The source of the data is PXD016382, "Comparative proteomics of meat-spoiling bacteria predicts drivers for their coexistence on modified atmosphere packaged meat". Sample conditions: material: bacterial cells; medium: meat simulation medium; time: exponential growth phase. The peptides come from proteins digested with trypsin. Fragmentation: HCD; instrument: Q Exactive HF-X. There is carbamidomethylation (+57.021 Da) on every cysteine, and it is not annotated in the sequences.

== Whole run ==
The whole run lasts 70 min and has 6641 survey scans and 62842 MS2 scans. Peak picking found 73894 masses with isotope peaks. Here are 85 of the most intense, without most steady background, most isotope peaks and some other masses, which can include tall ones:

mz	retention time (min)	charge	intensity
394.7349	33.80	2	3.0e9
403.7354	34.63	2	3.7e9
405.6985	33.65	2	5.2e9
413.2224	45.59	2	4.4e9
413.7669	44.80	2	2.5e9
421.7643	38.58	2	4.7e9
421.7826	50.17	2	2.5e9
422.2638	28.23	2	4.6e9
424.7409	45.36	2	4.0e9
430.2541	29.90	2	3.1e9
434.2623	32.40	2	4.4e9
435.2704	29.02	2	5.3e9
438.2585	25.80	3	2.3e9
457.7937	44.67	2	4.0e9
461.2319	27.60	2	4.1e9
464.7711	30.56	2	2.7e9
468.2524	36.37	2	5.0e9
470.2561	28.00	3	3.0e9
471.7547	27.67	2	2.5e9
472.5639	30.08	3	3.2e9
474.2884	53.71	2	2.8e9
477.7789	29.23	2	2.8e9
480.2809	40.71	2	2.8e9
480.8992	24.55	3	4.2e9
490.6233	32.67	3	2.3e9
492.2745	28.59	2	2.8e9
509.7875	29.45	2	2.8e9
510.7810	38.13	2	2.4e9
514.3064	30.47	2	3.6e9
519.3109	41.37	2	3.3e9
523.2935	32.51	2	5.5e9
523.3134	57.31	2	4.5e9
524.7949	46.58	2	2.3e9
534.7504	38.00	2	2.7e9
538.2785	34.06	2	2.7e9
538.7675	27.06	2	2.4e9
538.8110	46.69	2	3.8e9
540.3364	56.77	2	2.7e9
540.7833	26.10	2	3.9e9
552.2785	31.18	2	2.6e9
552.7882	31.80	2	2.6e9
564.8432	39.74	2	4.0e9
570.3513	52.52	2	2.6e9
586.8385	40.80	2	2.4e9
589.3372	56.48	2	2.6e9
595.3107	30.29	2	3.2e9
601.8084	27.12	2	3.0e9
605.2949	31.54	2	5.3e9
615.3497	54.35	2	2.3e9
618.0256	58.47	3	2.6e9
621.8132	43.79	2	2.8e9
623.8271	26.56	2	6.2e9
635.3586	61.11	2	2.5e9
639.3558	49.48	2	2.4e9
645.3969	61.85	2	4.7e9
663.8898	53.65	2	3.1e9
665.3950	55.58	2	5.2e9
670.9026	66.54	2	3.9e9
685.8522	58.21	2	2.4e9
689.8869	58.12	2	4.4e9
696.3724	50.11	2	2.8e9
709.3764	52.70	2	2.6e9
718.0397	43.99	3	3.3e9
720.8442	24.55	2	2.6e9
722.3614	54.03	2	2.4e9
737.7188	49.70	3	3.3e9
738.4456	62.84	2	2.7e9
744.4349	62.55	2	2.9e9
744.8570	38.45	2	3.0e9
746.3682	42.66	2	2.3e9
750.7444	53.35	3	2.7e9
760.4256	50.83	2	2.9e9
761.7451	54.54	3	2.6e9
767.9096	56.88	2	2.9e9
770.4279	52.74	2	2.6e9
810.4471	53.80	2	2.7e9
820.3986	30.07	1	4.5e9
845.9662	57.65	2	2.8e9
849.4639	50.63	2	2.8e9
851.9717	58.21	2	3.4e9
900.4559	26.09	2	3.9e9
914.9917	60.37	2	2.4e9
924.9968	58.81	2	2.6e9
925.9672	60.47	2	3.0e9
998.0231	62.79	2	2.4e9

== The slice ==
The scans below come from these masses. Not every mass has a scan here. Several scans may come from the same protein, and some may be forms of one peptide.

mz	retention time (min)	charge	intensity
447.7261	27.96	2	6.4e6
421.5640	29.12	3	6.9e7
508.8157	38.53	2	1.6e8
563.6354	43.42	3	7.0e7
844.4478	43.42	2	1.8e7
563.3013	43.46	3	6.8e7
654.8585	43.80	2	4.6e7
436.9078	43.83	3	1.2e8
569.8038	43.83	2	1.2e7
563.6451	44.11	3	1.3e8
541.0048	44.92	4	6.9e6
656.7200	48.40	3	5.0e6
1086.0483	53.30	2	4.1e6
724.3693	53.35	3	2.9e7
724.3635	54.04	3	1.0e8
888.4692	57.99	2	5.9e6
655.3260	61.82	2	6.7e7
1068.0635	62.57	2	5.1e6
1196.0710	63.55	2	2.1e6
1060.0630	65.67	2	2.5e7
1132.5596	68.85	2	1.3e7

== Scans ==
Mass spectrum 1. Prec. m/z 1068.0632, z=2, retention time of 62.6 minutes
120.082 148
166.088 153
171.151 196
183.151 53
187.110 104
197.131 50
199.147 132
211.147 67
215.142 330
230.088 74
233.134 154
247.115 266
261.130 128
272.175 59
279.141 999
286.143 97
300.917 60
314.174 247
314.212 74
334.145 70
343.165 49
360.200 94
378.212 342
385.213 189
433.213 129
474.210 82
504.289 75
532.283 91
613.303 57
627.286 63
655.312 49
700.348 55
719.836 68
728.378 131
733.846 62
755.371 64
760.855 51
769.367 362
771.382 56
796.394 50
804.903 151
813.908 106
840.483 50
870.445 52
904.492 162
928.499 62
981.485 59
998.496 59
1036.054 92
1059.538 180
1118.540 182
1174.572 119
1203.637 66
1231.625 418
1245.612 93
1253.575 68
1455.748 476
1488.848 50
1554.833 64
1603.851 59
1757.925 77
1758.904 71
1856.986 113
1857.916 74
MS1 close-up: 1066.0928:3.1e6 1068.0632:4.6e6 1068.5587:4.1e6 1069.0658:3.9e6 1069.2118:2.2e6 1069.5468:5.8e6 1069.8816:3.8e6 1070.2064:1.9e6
Matched peaks:
120.082	imm. F
171.151	a2
183.151	int LP-CO
199.147	b2
211.147	int LP
215.142	y2-CH4SO
247.115	int VM[Oxidation]
261.130	y2-H2O
279.141	y2
286.143	int VDA
314.174	b3
314.212	y3-CH4SO
334.145	int DAF
360.200	y3-H2O
378.212	y3
385.213	b4
433.213	int VDAF
504.289	a5
532.283	b5
813.908	b15-H2O^2+
870.445	b16-H2O^2+
904.492	y8
981.485	b9
1036.054	parent-CH4SO^2+
1059.538	parent-NH3^2+
1118.540	b10
1203.637	a11
1231.625	b11
1856.986	b17
Putative peptide: VVDAFSTNFHLPQSTLVM[Oxidation]L
Confidence in the match: almost certain

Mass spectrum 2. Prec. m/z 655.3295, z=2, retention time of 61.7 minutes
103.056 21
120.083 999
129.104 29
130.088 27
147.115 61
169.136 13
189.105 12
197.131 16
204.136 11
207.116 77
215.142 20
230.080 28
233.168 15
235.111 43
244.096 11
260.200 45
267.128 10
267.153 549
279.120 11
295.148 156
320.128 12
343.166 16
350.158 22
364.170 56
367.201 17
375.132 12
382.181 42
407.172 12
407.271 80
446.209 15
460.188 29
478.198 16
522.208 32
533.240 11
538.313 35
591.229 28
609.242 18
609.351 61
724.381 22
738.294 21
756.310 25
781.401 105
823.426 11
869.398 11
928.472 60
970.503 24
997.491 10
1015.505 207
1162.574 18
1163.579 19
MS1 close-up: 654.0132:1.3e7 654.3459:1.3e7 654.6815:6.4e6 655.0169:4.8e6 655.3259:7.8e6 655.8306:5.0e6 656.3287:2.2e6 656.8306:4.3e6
Matched peaks:
120.083	imm. F
129.104	y1-H2O
130.088	y1-NH3
147.115	y1
207.116	int FS-CO
235.111	int FS
244.096	int GDA
260.200	y2
267.153	a2
279.120	int MF
295.148	b2
320.128	int FGD
350.158	int AMF
364.170	b3-H2O
382.181	b3
407.271	y3
538.313	y4
609.351	y5
724.381	y6
781.401	y7
928.472	y8
997.491	y9-H2O
1015.505	y9
1162.574	y10
1163.579	y10 13C
Putative peptide: FFSFGDAMFIK
Confidence in the match: almost certain

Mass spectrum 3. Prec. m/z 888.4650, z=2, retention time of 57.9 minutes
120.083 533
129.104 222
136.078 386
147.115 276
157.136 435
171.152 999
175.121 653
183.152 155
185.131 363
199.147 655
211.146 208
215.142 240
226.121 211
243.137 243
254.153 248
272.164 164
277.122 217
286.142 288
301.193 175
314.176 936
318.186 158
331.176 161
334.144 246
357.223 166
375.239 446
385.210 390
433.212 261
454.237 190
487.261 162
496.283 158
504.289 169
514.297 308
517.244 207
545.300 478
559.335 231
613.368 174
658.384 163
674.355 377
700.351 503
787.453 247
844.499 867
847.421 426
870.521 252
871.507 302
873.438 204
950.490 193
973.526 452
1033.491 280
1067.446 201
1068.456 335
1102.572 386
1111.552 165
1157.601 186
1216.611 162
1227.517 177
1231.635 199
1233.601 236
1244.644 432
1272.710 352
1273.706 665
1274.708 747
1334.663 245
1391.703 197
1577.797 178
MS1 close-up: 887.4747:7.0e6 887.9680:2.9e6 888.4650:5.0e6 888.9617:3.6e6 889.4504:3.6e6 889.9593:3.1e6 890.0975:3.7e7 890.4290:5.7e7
Relative to scan 1, this peptide measures about 359.20 Da lighter. Shared peaks include scan 1's b2, b3, b4 and b11. Moved by the same mass: that scan's y8 to 545.300 (y5 here).
Matched peaks:
120.083	imm. F
171.152	a2
199.147	b2
215.142	y2-H2O
286.142	int VDA
314.176	b3
334.144	int DAF
385.210	b4
433.212	int VDAF
545.300	y5
658.384	y6
1157.601	y10
1231.635	b11
1244.644	y11
1391.703	y12
1577.797	y14
Putative peptide: VVDAFSTNFHLPQSTL
Confidence in the match: highly likely

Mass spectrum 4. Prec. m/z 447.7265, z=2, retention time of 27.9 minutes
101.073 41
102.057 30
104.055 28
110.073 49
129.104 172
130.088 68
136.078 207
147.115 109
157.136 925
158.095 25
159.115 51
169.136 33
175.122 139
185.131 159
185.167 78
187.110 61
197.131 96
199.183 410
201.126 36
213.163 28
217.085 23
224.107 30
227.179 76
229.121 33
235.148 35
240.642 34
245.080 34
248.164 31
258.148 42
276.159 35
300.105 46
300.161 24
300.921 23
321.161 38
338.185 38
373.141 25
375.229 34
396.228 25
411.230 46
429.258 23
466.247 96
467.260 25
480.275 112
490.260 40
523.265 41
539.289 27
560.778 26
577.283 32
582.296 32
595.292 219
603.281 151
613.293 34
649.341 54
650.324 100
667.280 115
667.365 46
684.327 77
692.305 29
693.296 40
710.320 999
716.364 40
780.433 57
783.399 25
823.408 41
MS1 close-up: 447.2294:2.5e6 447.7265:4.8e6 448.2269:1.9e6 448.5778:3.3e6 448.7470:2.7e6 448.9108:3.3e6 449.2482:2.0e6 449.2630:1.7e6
Matched peaks:
101.073	imm. Q
102.057	imm. E
136.078	imm. Y
157.136	a2
158.095	y1-NH3
175.122	y1
185.131	b2
201.126	int ID-CO
217.085	int DE-CO
229.121	int ID
245.080	int DE
300.161	b3
321.161	y2-NH3
338.185	y2
373.141	int DEQ
466.247	y3
577.283	y4-H2O
595.292	y4
692.305	y5-H2O
693.296	y5-NH3
710.320	y5
823.408	y6
Putative peptide: AIDEQYR
Confidence in the match: almost certain

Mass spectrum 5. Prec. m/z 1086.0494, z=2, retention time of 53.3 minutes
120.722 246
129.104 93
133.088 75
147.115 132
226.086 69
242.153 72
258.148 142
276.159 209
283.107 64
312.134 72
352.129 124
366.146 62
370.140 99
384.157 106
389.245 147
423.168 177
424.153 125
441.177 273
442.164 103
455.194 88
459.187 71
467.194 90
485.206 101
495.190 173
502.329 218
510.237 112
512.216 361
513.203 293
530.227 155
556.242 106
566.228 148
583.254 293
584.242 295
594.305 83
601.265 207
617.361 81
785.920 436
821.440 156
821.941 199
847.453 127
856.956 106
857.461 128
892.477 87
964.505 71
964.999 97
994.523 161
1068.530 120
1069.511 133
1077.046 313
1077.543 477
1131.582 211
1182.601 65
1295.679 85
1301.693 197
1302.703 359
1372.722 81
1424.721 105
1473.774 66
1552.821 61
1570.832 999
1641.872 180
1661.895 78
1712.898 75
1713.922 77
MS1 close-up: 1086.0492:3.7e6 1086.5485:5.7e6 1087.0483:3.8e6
Matched peaks:
129.104	y1-H2O
147.115	y1
226.086	b2-H2O
242.153	int AGL
258.148	y2-H2O
276.159	y2
283.107	b3-H2O
370.140	b4-H2O
389.245	y3
441.177	b5-H2O
442.164	b5-NH3
459.187	b5
502.329	y4
512.216	b6-H2O
513.203	b6-NH3
530.227	b6
583.254	b7-H2O
584.242	b7-NH3
601.265	b7
617.361	y5
785.920	y14^2+
821.440	y15^2+
821.941	y15^2+ 13C
847.453	y7
856.956	y16^2+
857.461	y16^2+ 13C
892.477	y17^2+
964.505	y19^2+
964.999	y19^2+ 13C
994.523	y8
1077.046	parent-H2O^2+
1077.543	parent-NH3^2+
1131.582	y9
1301.693	y11
1372.722	y12
1473.774	y13
1552.821	y14-H2O
1570.832	y14
1641.872	y15
1712.898	y16
Putative peptide: ENGSAAAPTAGLHFTEDLLEK
Confidence in the match: almost certain

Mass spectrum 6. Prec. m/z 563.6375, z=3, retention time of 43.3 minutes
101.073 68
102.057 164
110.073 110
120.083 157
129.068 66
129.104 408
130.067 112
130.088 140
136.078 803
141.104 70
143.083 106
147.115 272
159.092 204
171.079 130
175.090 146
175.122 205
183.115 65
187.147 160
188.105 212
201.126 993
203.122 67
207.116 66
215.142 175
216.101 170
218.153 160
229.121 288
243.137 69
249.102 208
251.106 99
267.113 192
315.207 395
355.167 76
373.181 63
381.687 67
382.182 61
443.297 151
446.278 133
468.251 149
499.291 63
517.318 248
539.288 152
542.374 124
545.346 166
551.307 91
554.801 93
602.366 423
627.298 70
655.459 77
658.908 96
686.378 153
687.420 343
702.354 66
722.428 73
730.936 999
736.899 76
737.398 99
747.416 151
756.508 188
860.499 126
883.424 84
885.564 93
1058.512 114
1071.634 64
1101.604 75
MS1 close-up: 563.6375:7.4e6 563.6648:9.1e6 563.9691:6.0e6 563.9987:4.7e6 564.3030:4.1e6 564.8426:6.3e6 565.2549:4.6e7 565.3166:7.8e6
Matched peaks:
101.073	imm. Q
102.057	imm. E
129.104	y1-H2O
130.088	y1-NH3
147.115	y1
159.092	imm. W
188.105	a2
201.126	y2-NH3
216.101	b2
218.153	y2
315.207	y3
542.374	y5
655.459	y6
686.378	y12^2+
736.899	y13^2+
737.398	y13^2+ 13C
756.508	y7
1071.634	y9
Putative peptide: NTTGDQWETLVKPAK picked at isotope +1
Confidence in the match: almost certain

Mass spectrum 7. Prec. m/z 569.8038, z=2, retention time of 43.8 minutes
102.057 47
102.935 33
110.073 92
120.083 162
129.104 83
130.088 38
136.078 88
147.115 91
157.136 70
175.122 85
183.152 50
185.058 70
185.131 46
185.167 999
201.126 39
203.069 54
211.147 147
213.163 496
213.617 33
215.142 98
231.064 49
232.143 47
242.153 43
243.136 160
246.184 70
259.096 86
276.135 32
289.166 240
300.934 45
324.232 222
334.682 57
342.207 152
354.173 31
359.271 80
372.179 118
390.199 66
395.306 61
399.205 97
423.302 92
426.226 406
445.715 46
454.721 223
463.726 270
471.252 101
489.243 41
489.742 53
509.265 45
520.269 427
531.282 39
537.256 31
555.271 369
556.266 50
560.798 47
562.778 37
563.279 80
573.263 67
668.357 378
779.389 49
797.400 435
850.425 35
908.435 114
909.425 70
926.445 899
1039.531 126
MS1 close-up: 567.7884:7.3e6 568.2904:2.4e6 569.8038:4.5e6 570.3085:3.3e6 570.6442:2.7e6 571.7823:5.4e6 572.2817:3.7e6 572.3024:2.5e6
Matched peaks:
102.057	imm. E
110.073	imm. H
175.122	y1
185.167	a2
213.163	b2
215.142	int LE-CO
232.143	y2
243.136	int LE
259.096	int EE
289.166	y3
334.682	y6^2+
342.207	b3
354.173	int LEE-H2O
372.179	int LEE
390.199	y7-H2O^2+
399.205	y7^2+
426.226	y4
454.721	y8-H2O^2+
463.726	y8^2+
471.252	b4
520.269	y9^2+
537.256	y5-H2O
555.271	y5
560.798	parent-H2O^2+
668.357	y6
779.389	y7-H2O
797.400	y7
908.435	y8-H2O
909.425	y8-NH3
926.445	y8
1039.531	y9
Putative peptide: VLEELEHGGR
Confidence in the match: almost certain

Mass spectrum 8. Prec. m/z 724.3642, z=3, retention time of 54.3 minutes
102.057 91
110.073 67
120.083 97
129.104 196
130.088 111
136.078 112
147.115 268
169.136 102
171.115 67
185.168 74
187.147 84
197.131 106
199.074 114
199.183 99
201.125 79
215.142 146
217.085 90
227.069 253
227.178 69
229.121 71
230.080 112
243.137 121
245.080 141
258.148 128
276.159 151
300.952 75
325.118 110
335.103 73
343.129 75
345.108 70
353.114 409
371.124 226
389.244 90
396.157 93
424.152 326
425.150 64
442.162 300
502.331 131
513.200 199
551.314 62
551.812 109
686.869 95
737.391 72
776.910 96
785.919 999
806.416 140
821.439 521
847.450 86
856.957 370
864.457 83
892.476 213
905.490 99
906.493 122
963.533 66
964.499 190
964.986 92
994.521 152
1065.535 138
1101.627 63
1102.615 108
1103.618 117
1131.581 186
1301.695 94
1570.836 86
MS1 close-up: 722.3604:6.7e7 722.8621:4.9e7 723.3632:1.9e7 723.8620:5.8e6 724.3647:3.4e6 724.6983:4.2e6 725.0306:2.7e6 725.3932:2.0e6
The same neutral mass as scan 5, at another charge. Shared peaks include scan 5's y9, y11, y14, y14^2+, y15^2+, y16^2+, y17^2+ and y19^2+.
Matched peaks:
102.057	a1
110.073	imm. H
120.083	imm. F
129.104	y1-H2O
130.088	y1-NH3
147.115	y1
171.115	int GL
199.183	int LL-CO
201.125	int DL-CO
215.142	int LE-CO
217.085	int ED-CO
227.069	b2-NH3
227.178	int LL
229.121	int DL
243.137	int LE
245.080	int ED
258.148	y2-H2O
276.159	y2
371.124	b4-NH3
389.244	y3
442.162	b5-NH3
502.331	y4
513.200	b6-NH3
686.869	y12^2+
737.391	y13^2+
776.910	y14-H2O^2+
785.919	y14^2+
821.439	y15^2+
847.450	y7
856.957	y16^2+
892.476	y17^2+
964.499	y19^2+
994.521	y8
1131.581	y9
1301.695	y11
1570.836	y14
Putative peptide: ENGSAAAPTAGLHFTEDLLEK
Confidence in the match: highly likely

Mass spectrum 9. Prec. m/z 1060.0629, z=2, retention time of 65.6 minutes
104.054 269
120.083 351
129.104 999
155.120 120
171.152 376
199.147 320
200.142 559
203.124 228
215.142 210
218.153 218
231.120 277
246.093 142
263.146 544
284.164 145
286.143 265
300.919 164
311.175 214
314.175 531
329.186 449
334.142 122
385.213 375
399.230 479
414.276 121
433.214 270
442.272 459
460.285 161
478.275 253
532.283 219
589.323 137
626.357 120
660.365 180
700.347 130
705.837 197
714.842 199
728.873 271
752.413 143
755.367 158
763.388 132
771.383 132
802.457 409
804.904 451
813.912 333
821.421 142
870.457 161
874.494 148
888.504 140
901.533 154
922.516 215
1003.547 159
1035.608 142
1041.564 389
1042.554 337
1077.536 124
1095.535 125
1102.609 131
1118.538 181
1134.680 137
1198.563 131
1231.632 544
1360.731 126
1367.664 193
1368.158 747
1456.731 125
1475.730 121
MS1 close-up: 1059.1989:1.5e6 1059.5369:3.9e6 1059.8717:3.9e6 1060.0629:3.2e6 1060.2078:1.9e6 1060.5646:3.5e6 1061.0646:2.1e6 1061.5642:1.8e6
Relative to scan 1, this peptide measures about 16.00 Da lighter. The peaks in common include that scan's b2, b3, b4, b5, b10 and b11. Shifted by that mass: scan 1's y2 to 263.146, y8 to 888.504.
Matched peaks:
104.054	imm. M
120.083	imm. F
171.152	a2
199.147	b2
263.146	y2
286.143	int VDA
314.175	b3
334.142	int DAF
385.213	b4
433.214	int VDAF
532.283	b5
626.357	int PQSTLV
728.873	b13^2+
763.388	b14-H2O^2+
813.912	b15-H2O^2+
870.457	b16-H2O^2+
888.504	y8
1118.538	b10
1231.632	b11
1456.731	b13
Putative peptide: VVDAFSTNFHLPQSTLVML
Confidence in the match: highly likely

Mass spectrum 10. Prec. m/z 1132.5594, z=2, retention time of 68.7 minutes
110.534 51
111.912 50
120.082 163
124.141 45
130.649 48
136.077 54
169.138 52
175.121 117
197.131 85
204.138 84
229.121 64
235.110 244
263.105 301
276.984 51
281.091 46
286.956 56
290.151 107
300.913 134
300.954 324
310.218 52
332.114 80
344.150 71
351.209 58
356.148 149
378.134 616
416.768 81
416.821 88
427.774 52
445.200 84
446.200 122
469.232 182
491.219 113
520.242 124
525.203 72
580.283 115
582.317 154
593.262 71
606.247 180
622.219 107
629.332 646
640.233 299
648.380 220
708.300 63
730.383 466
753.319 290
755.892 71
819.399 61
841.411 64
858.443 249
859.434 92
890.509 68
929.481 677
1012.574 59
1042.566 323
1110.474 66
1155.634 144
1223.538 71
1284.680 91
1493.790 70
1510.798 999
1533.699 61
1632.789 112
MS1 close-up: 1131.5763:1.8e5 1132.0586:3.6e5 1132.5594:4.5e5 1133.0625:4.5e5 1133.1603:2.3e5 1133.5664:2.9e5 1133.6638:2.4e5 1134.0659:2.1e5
Matched peaks:
120.082	imm. F
175.121	y1
229.121	int DL
235.110	a2
263.105	b2
290.151	y2
356.148	int PEE
378.134	b3
469.232	int LPEE
491.219	int DFDL
525.203	b4
582.317	int PEELI
622.219	b5-H2O
629.332	y5
640.233	b5
730.383	y6
753.319	b6
755.892	y13^2+
841.411	y7-NH3
858.443	y7
929.481	y8
1042.566	y9
1284.680	y11
1510.798	y13
Putative peptide: DFDFDLPEELIAQTPLEDR picked at isotope +1
Confidence in the match: almost certain

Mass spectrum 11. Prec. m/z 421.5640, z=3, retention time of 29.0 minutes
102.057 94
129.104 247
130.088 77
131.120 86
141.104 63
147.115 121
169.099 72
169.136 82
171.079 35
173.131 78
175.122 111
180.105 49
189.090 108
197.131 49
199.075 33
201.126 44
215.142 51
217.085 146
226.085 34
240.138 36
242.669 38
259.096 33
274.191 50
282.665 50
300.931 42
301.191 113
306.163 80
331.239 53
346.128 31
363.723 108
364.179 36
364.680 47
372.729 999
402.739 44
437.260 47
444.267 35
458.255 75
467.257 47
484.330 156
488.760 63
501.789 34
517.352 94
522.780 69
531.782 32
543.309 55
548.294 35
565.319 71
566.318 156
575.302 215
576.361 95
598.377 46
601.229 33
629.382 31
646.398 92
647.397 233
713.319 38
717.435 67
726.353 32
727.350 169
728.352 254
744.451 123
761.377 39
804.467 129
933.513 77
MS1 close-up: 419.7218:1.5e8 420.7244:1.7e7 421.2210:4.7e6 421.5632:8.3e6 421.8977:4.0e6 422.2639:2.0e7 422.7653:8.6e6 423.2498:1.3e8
Matched peaks:
102.057	imm. E
129.104	y1-H2O
130.088	y1-NH3
147.115	y1
173.131	a2
201.126	b2
346.128	int SEE
402.739	y7^2+
458.255	y8-H2O^2+
467.257	y8^2+
517.352	y4
522.780	y9-H2O^2+
531.782	y9^2+
575.302	y10^2+
646.398	y5
717.435	y6
804.467	y7
933.513	y8
Putative peptide: LSEESAETLRK
Confidence in the match: almost certain
Further peaks fit a co-eluting peptide: VPAFKPGK/2 at m/z 422.26, with b2 197.131, y3 301.191, y5 576.361, y6 647.397, y7 744.451

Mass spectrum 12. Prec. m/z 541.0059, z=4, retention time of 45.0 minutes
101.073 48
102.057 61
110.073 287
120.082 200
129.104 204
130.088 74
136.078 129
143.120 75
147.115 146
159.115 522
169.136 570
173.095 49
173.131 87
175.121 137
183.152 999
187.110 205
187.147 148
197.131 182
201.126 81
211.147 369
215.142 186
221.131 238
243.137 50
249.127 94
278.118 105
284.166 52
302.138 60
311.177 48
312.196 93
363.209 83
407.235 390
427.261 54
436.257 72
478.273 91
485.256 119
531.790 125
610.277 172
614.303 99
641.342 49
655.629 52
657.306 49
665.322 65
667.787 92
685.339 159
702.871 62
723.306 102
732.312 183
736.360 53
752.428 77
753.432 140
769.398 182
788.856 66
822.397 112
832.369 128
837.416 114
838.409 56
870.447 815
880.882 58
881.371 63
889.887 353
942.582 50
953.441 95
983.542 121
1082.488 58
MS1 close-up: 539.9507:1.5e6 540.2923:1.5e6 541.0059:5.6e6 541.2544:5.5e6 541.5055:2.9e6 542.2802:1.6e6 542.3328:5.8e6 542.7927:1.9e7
Matched peaks:
102.057	imm. E
110.073	imm. H
120.082	imm. F
136.078	imm. Y
169.136	a2
175.121	y1
197.131	b2
284.166	b3
302.138	int SVD
485.256	y3
610.277	y9^2+
614.303	y4
655.629	y16^3+
667.787	y10^2+
685.339	y5
723.306	y11-H2O^2+
732.312	y11^2+
788.856	y12^2+
822.397	y6
832.369	y13^2+
880.882	y14-H2O^2+
881.371	y14-NH3^2+
889.887	y14^2+
953.441	y7
1082.488	y8
Putative peptide: PVSVDSIEDHEMHAEFYR
Confidence in the match: almost certain

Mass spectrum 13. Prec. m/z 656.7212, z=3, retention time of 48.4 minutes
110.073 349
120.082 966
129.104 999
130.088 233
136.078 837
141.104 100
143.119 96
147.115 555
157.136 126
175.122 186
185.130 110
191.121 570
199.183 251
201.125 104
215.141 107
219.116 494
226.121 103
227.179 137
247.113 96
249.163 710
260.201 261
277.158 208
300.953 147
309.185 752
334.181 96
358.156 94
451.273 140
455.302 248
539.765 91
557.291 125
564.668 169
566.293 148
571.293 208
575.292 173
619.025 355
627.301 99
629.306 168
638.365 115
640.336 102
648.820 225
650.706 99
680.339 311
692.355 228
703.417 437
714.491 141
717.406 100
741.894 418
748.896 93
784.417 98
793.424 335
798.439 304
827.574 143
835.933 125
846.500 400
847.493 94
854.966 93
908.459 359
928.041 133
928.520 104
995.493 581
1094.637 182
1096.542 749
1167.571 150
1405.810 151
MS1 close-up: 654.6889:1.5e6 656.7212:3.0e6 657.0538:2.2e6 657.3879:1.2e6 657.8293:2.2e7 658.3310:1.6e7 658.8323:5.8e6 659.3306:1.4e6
Matched peaks:
110.073	imm. H
129.104	y1-H2O
130.088	y1-NH3
136.078	imm. Y
147.115	y1
249.163	a2
260.201	y2
277.158	b2
334.181	b3
564.668	y16^3+
571.293	b11^2+
619.025	y17^3+
692.355	b13^2+
703.417	y13^2+
714.491	y6
741.894	b14^2+
798.439	b15^2+
827.574	y7
846.500	y16^2+
928.041	y17^2+
Putative peptide: LYGTKPETGGHLEVLLLK
Confidence in the match: almost certain

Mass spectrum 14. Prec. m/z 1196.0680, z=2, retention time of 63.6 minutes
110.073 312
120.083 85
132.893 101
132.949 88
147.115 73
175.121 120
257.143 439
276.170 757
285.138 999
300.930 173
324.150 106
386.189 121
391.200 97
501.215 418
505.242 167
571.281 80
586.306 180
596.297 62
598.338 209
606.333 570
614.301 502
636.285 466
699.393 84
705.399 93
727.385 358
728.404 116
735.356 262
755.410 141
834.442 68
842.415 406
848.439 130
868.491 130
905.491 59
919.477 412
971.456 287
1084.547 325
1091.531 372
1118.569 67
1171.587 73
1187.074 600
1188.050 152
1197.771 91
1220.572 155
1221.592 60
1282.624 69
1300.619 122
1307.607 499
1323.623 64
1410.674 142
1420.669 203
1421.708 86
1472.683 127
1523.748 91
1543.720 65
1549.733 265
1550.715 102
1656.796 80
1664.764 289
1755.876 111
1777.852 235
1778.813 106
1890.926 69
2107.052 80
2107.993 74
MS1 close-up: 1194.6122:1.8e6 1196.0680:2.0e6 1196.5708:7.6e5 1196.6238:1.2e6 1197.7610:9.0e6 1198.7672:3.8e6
Matched peaks:
110.073	imm. H
120.083	imm. F
175.121	y1
257.143	a2
276.170	y2
285.138	b2
386.189	b3
391.200	y3
501.215	b4
505.242	y4
586.306	a5
596.297	b5-H2O
614.301	b5
636.285	y5
699.393	a6
727.385	b6
735.356	y6
842.415	b7
848.439	y7
919.477	y8
971.456	b8
1084.547	b9
1091.531	y10
1171.587	b10
1187.074	parent-H2O^2+
1220.572	y11
1282.624	b11-H2O
1300.619	b11
1307.607	y12
1472.683	b13
1543.720	b14
1549.733	y14
1656.796	b15
1664.764	y15
1755.876	b16
1777.852	y16
1890.926	y17
Putative peptide: HFTDILDELSEGDALVMNDTR
Confidence in the match: highly likely
Further peaks fit a co-eluting peptide: IGDEGVLALLSDSTNAEVPNFTK/2 at m/z 1195.64, with y1 147.115, b6 571.281, y5 606.333, y6 705.399, y7 834.442, b9 868.491

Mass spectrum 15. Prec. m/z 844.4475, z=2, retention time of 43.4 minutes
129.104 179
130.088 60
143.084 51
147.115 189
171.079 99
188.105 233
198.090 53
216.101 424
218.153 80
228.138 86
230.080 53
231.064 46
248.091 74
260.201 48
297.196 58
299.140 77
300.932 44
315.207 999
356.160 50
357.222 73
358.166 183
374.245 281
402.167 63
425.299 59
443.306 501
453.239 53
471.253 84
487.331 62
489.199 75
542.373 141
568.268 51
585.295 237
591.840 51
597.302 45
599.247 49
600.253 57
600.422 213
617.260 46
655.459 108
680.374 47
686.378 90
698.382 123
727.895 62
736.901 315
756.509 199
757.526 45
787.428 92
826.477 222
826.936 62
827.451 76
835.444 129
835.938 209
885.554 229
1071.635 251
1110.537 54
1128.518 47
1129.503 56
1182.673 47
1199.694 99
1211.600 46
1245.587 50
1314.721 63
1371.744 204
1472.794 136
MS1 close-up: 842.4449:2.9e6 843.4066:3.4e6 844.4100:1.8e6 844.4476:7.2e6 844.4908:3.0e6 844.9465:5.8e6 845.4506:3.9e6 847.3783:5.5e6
Matched peaks:
129.104	y1-H2O
130.088	y1-NH3
147.115	y1
188.105	a2
198.090	b2-H2O
216.101	b2
218.153	y2
297.196	y3-H2O
299.140	b3-H2O
315.207	y3
356.160	b4-H2O
402.167	int TGDQ
443.306	y4
489.199	b5
542.373	y5
591.840	y10-NH3^2+
599.247	b6-H2O
617.260	b6
655.459	y6
686.378	y12^2+
727.895	y13-H2O^2+
736.901	y13^2+
756.509	y7
787.428	y14^2+
835.444	parent-H2O^2+
835.938	parent-NH3^2+
885.554	y8
1071.635	y9
1128.518	b10-H2O
1129.503	b10-NH3
1182.673	y10-NH3
1199.694	y10
1245.587	b11
1314.721	y11
1371.744	y12
1472.794	y13
Putative peptide: NTTGDQWETLVKPAK
Confidence in the match: almost certain

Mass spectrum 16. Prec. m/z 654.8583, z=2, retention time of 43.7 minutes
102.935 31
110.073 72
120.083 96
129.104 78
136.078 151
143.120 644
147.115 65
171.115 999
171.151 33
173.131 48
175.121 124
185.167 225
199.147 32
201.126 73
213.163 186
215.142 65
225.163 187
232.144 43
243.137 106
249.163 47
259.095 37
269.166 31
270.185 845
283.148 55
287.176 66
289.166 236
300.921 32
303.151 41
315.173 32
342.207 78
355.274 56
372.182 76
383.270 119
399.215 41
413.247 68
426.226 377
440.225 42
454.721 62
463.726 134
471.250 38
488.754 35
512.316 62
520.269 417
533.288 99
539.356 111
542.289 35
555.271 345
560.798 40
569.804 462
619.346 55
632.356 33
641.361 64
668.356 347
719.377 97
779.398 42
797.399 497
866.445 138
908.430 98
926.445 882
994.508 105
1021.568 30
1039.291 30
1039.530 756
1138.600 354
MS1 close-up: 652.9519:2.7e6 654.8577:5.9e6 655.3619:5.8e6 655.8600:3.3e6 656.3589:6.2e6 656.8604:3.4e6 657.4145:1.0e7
Relative to scan 7, this peptide measures about 170.11 Da heavier. The two peak together, so the shorter may have broken off the longer in the ion source. The peaks in common include that scan's y4, y5, y6, y7, y8, y8^2+, y9 and y9^2+. Shifted by that mass: scan 7's b2 to 383.270 (b4 here), b3 to 512.316 (b5 here), b4 to 641.361 (b6 here).
Matched peaks:
110.073	imm. H
143.120	a2
171.115	b2
171.151	int VV-CO
175.121	y1
185.167	int VL-CO
199.147	int VV
213.163	int VL
215.142	int LE-CO
232.144	y2
243.137	int LE
259.095	int EE
270.185	b3
289.166	y3
342.207	int VLE
355.274	a4
372.182	int LEE
383.270	b4
426.226	y4
454.721	y8-H2O^2+
463.726	y8^2+
471.250	int VLEE
512.316	b5
520.269	y9^2+
555.271	y5
560.798	y10-H2O^2+
569.804	y10^2+
641.361	b6
668.356	y6
797.399	y7
908.430	y8-H2O
926.445	y8
1039.530	y9
1138.600	y10
Putative peptide: AVVLEELEHGGR
Confidence in the match: almost certain
Further peaks fit a co-eluting peptide: GSGIQFSVTGEAR/2 at m/z 654.84, with b4 315.173, y7 719.377, y8 866.445, y9 994.508

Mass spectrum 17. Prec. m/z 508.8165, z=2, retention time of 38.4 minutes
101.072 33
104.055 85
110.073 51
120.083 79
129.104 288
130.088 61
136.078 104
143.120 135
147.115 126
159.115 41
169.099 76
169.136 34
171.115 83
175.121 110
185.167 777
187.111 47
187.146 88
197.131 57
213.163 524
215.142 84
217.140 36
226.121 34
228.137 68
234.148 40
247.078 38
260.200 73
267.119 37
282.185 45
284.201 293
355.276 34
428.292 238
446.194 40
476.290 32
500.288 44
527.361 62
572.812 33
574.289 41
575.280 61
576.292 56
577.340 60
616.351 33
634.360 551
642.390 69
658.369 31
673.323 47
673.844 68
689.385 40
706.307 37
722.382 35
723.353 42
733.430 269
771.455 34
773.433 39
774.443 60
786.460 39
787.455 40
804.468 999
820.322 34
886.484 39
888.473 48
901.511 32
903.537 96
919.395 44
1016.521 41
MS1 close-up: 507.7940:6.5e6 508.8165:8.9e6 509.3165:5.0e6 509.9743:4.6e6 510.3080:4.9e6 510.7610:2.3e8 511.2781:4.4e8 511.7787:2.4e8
Matched peaks:
143.120	int VA-CO
171.115	int VA
175.121	y1
185.167	a2
213.163	b2
228.137	int AVG
284.201	b3
476.290	y4
577.340	y5
616.351	y6-H2O
634.360	y6
642.390	b7
733.430	y7
786.460	y8-H2O
804.468	y8
903.537	y9
Putative peptide: IVAVGTTSIR
Confidence in the match: almost certain

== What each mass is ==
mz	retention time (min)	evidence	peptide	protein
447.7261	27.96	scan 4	AIDEQYR	queA
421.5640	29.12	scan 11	LSEESAETLRK	queA
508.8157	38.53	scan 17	IVAVGTTSIR	queA
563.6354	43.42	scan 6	NTTGDQWETLVKPAK picked at isotope +1	queA
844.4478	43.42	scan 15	NTTGDQWETLVKPAK	queA
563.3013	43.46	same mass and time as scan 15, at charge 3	NTTGDQWETLVKPAK	queA
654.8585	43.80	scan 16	AVVLEELEHGGR	queA
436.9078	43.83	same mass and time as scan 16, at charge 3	AVVLEELEHGGR	queA
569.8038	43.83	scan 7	VLEELEHGGR	queA
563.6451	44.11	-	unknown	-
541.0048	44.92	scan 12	PVSVDSIEDHEMHAEFYR	queA
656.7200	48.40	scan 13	LYGTKPETGGHLEVLLLK	queA
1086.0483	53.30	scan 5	ENGSAAAPTAGLHFTEDLLEK	queA
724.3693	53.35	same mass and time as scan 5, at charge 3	ENGSAAAPTAGLHFTEDLLEK	queA
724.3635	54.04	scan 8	ENGSAAAPTAGLHFTEDLLEK	queA
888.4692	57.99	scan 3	VVDAFSTNFHLPQSTL	queA
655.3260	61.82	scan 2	FFSFGDAMFIK	queA
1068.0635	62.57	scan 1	VVDAFSTNFHLPQSTLVM[Oxidation]L	queA
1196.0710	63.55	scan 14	HFTDILDELSEGDALVMNDTR	queA
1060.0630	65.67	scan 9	VVDAFSTNFHLPQSTLVML	queA
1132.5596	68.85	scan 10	DFDFDLPEELIAQTPLEDR picked at isotope +1	queA

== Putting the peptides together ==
- Scans 1, 2, 3, 4, 5, 6, 7, 8, 9, 10, 11, 12, 13, 14, 15, 16 and 17: 14 peptides of S-adenosylmethionine:tRNA ribosyltransferase-isomerase (queA, A0AAW9K4V4). These scans cover residues 6-24, 43-63, 69-101, 118-129, 172-192, 214-242, 250-259, 291-309 and 326-343 of its 343 residues.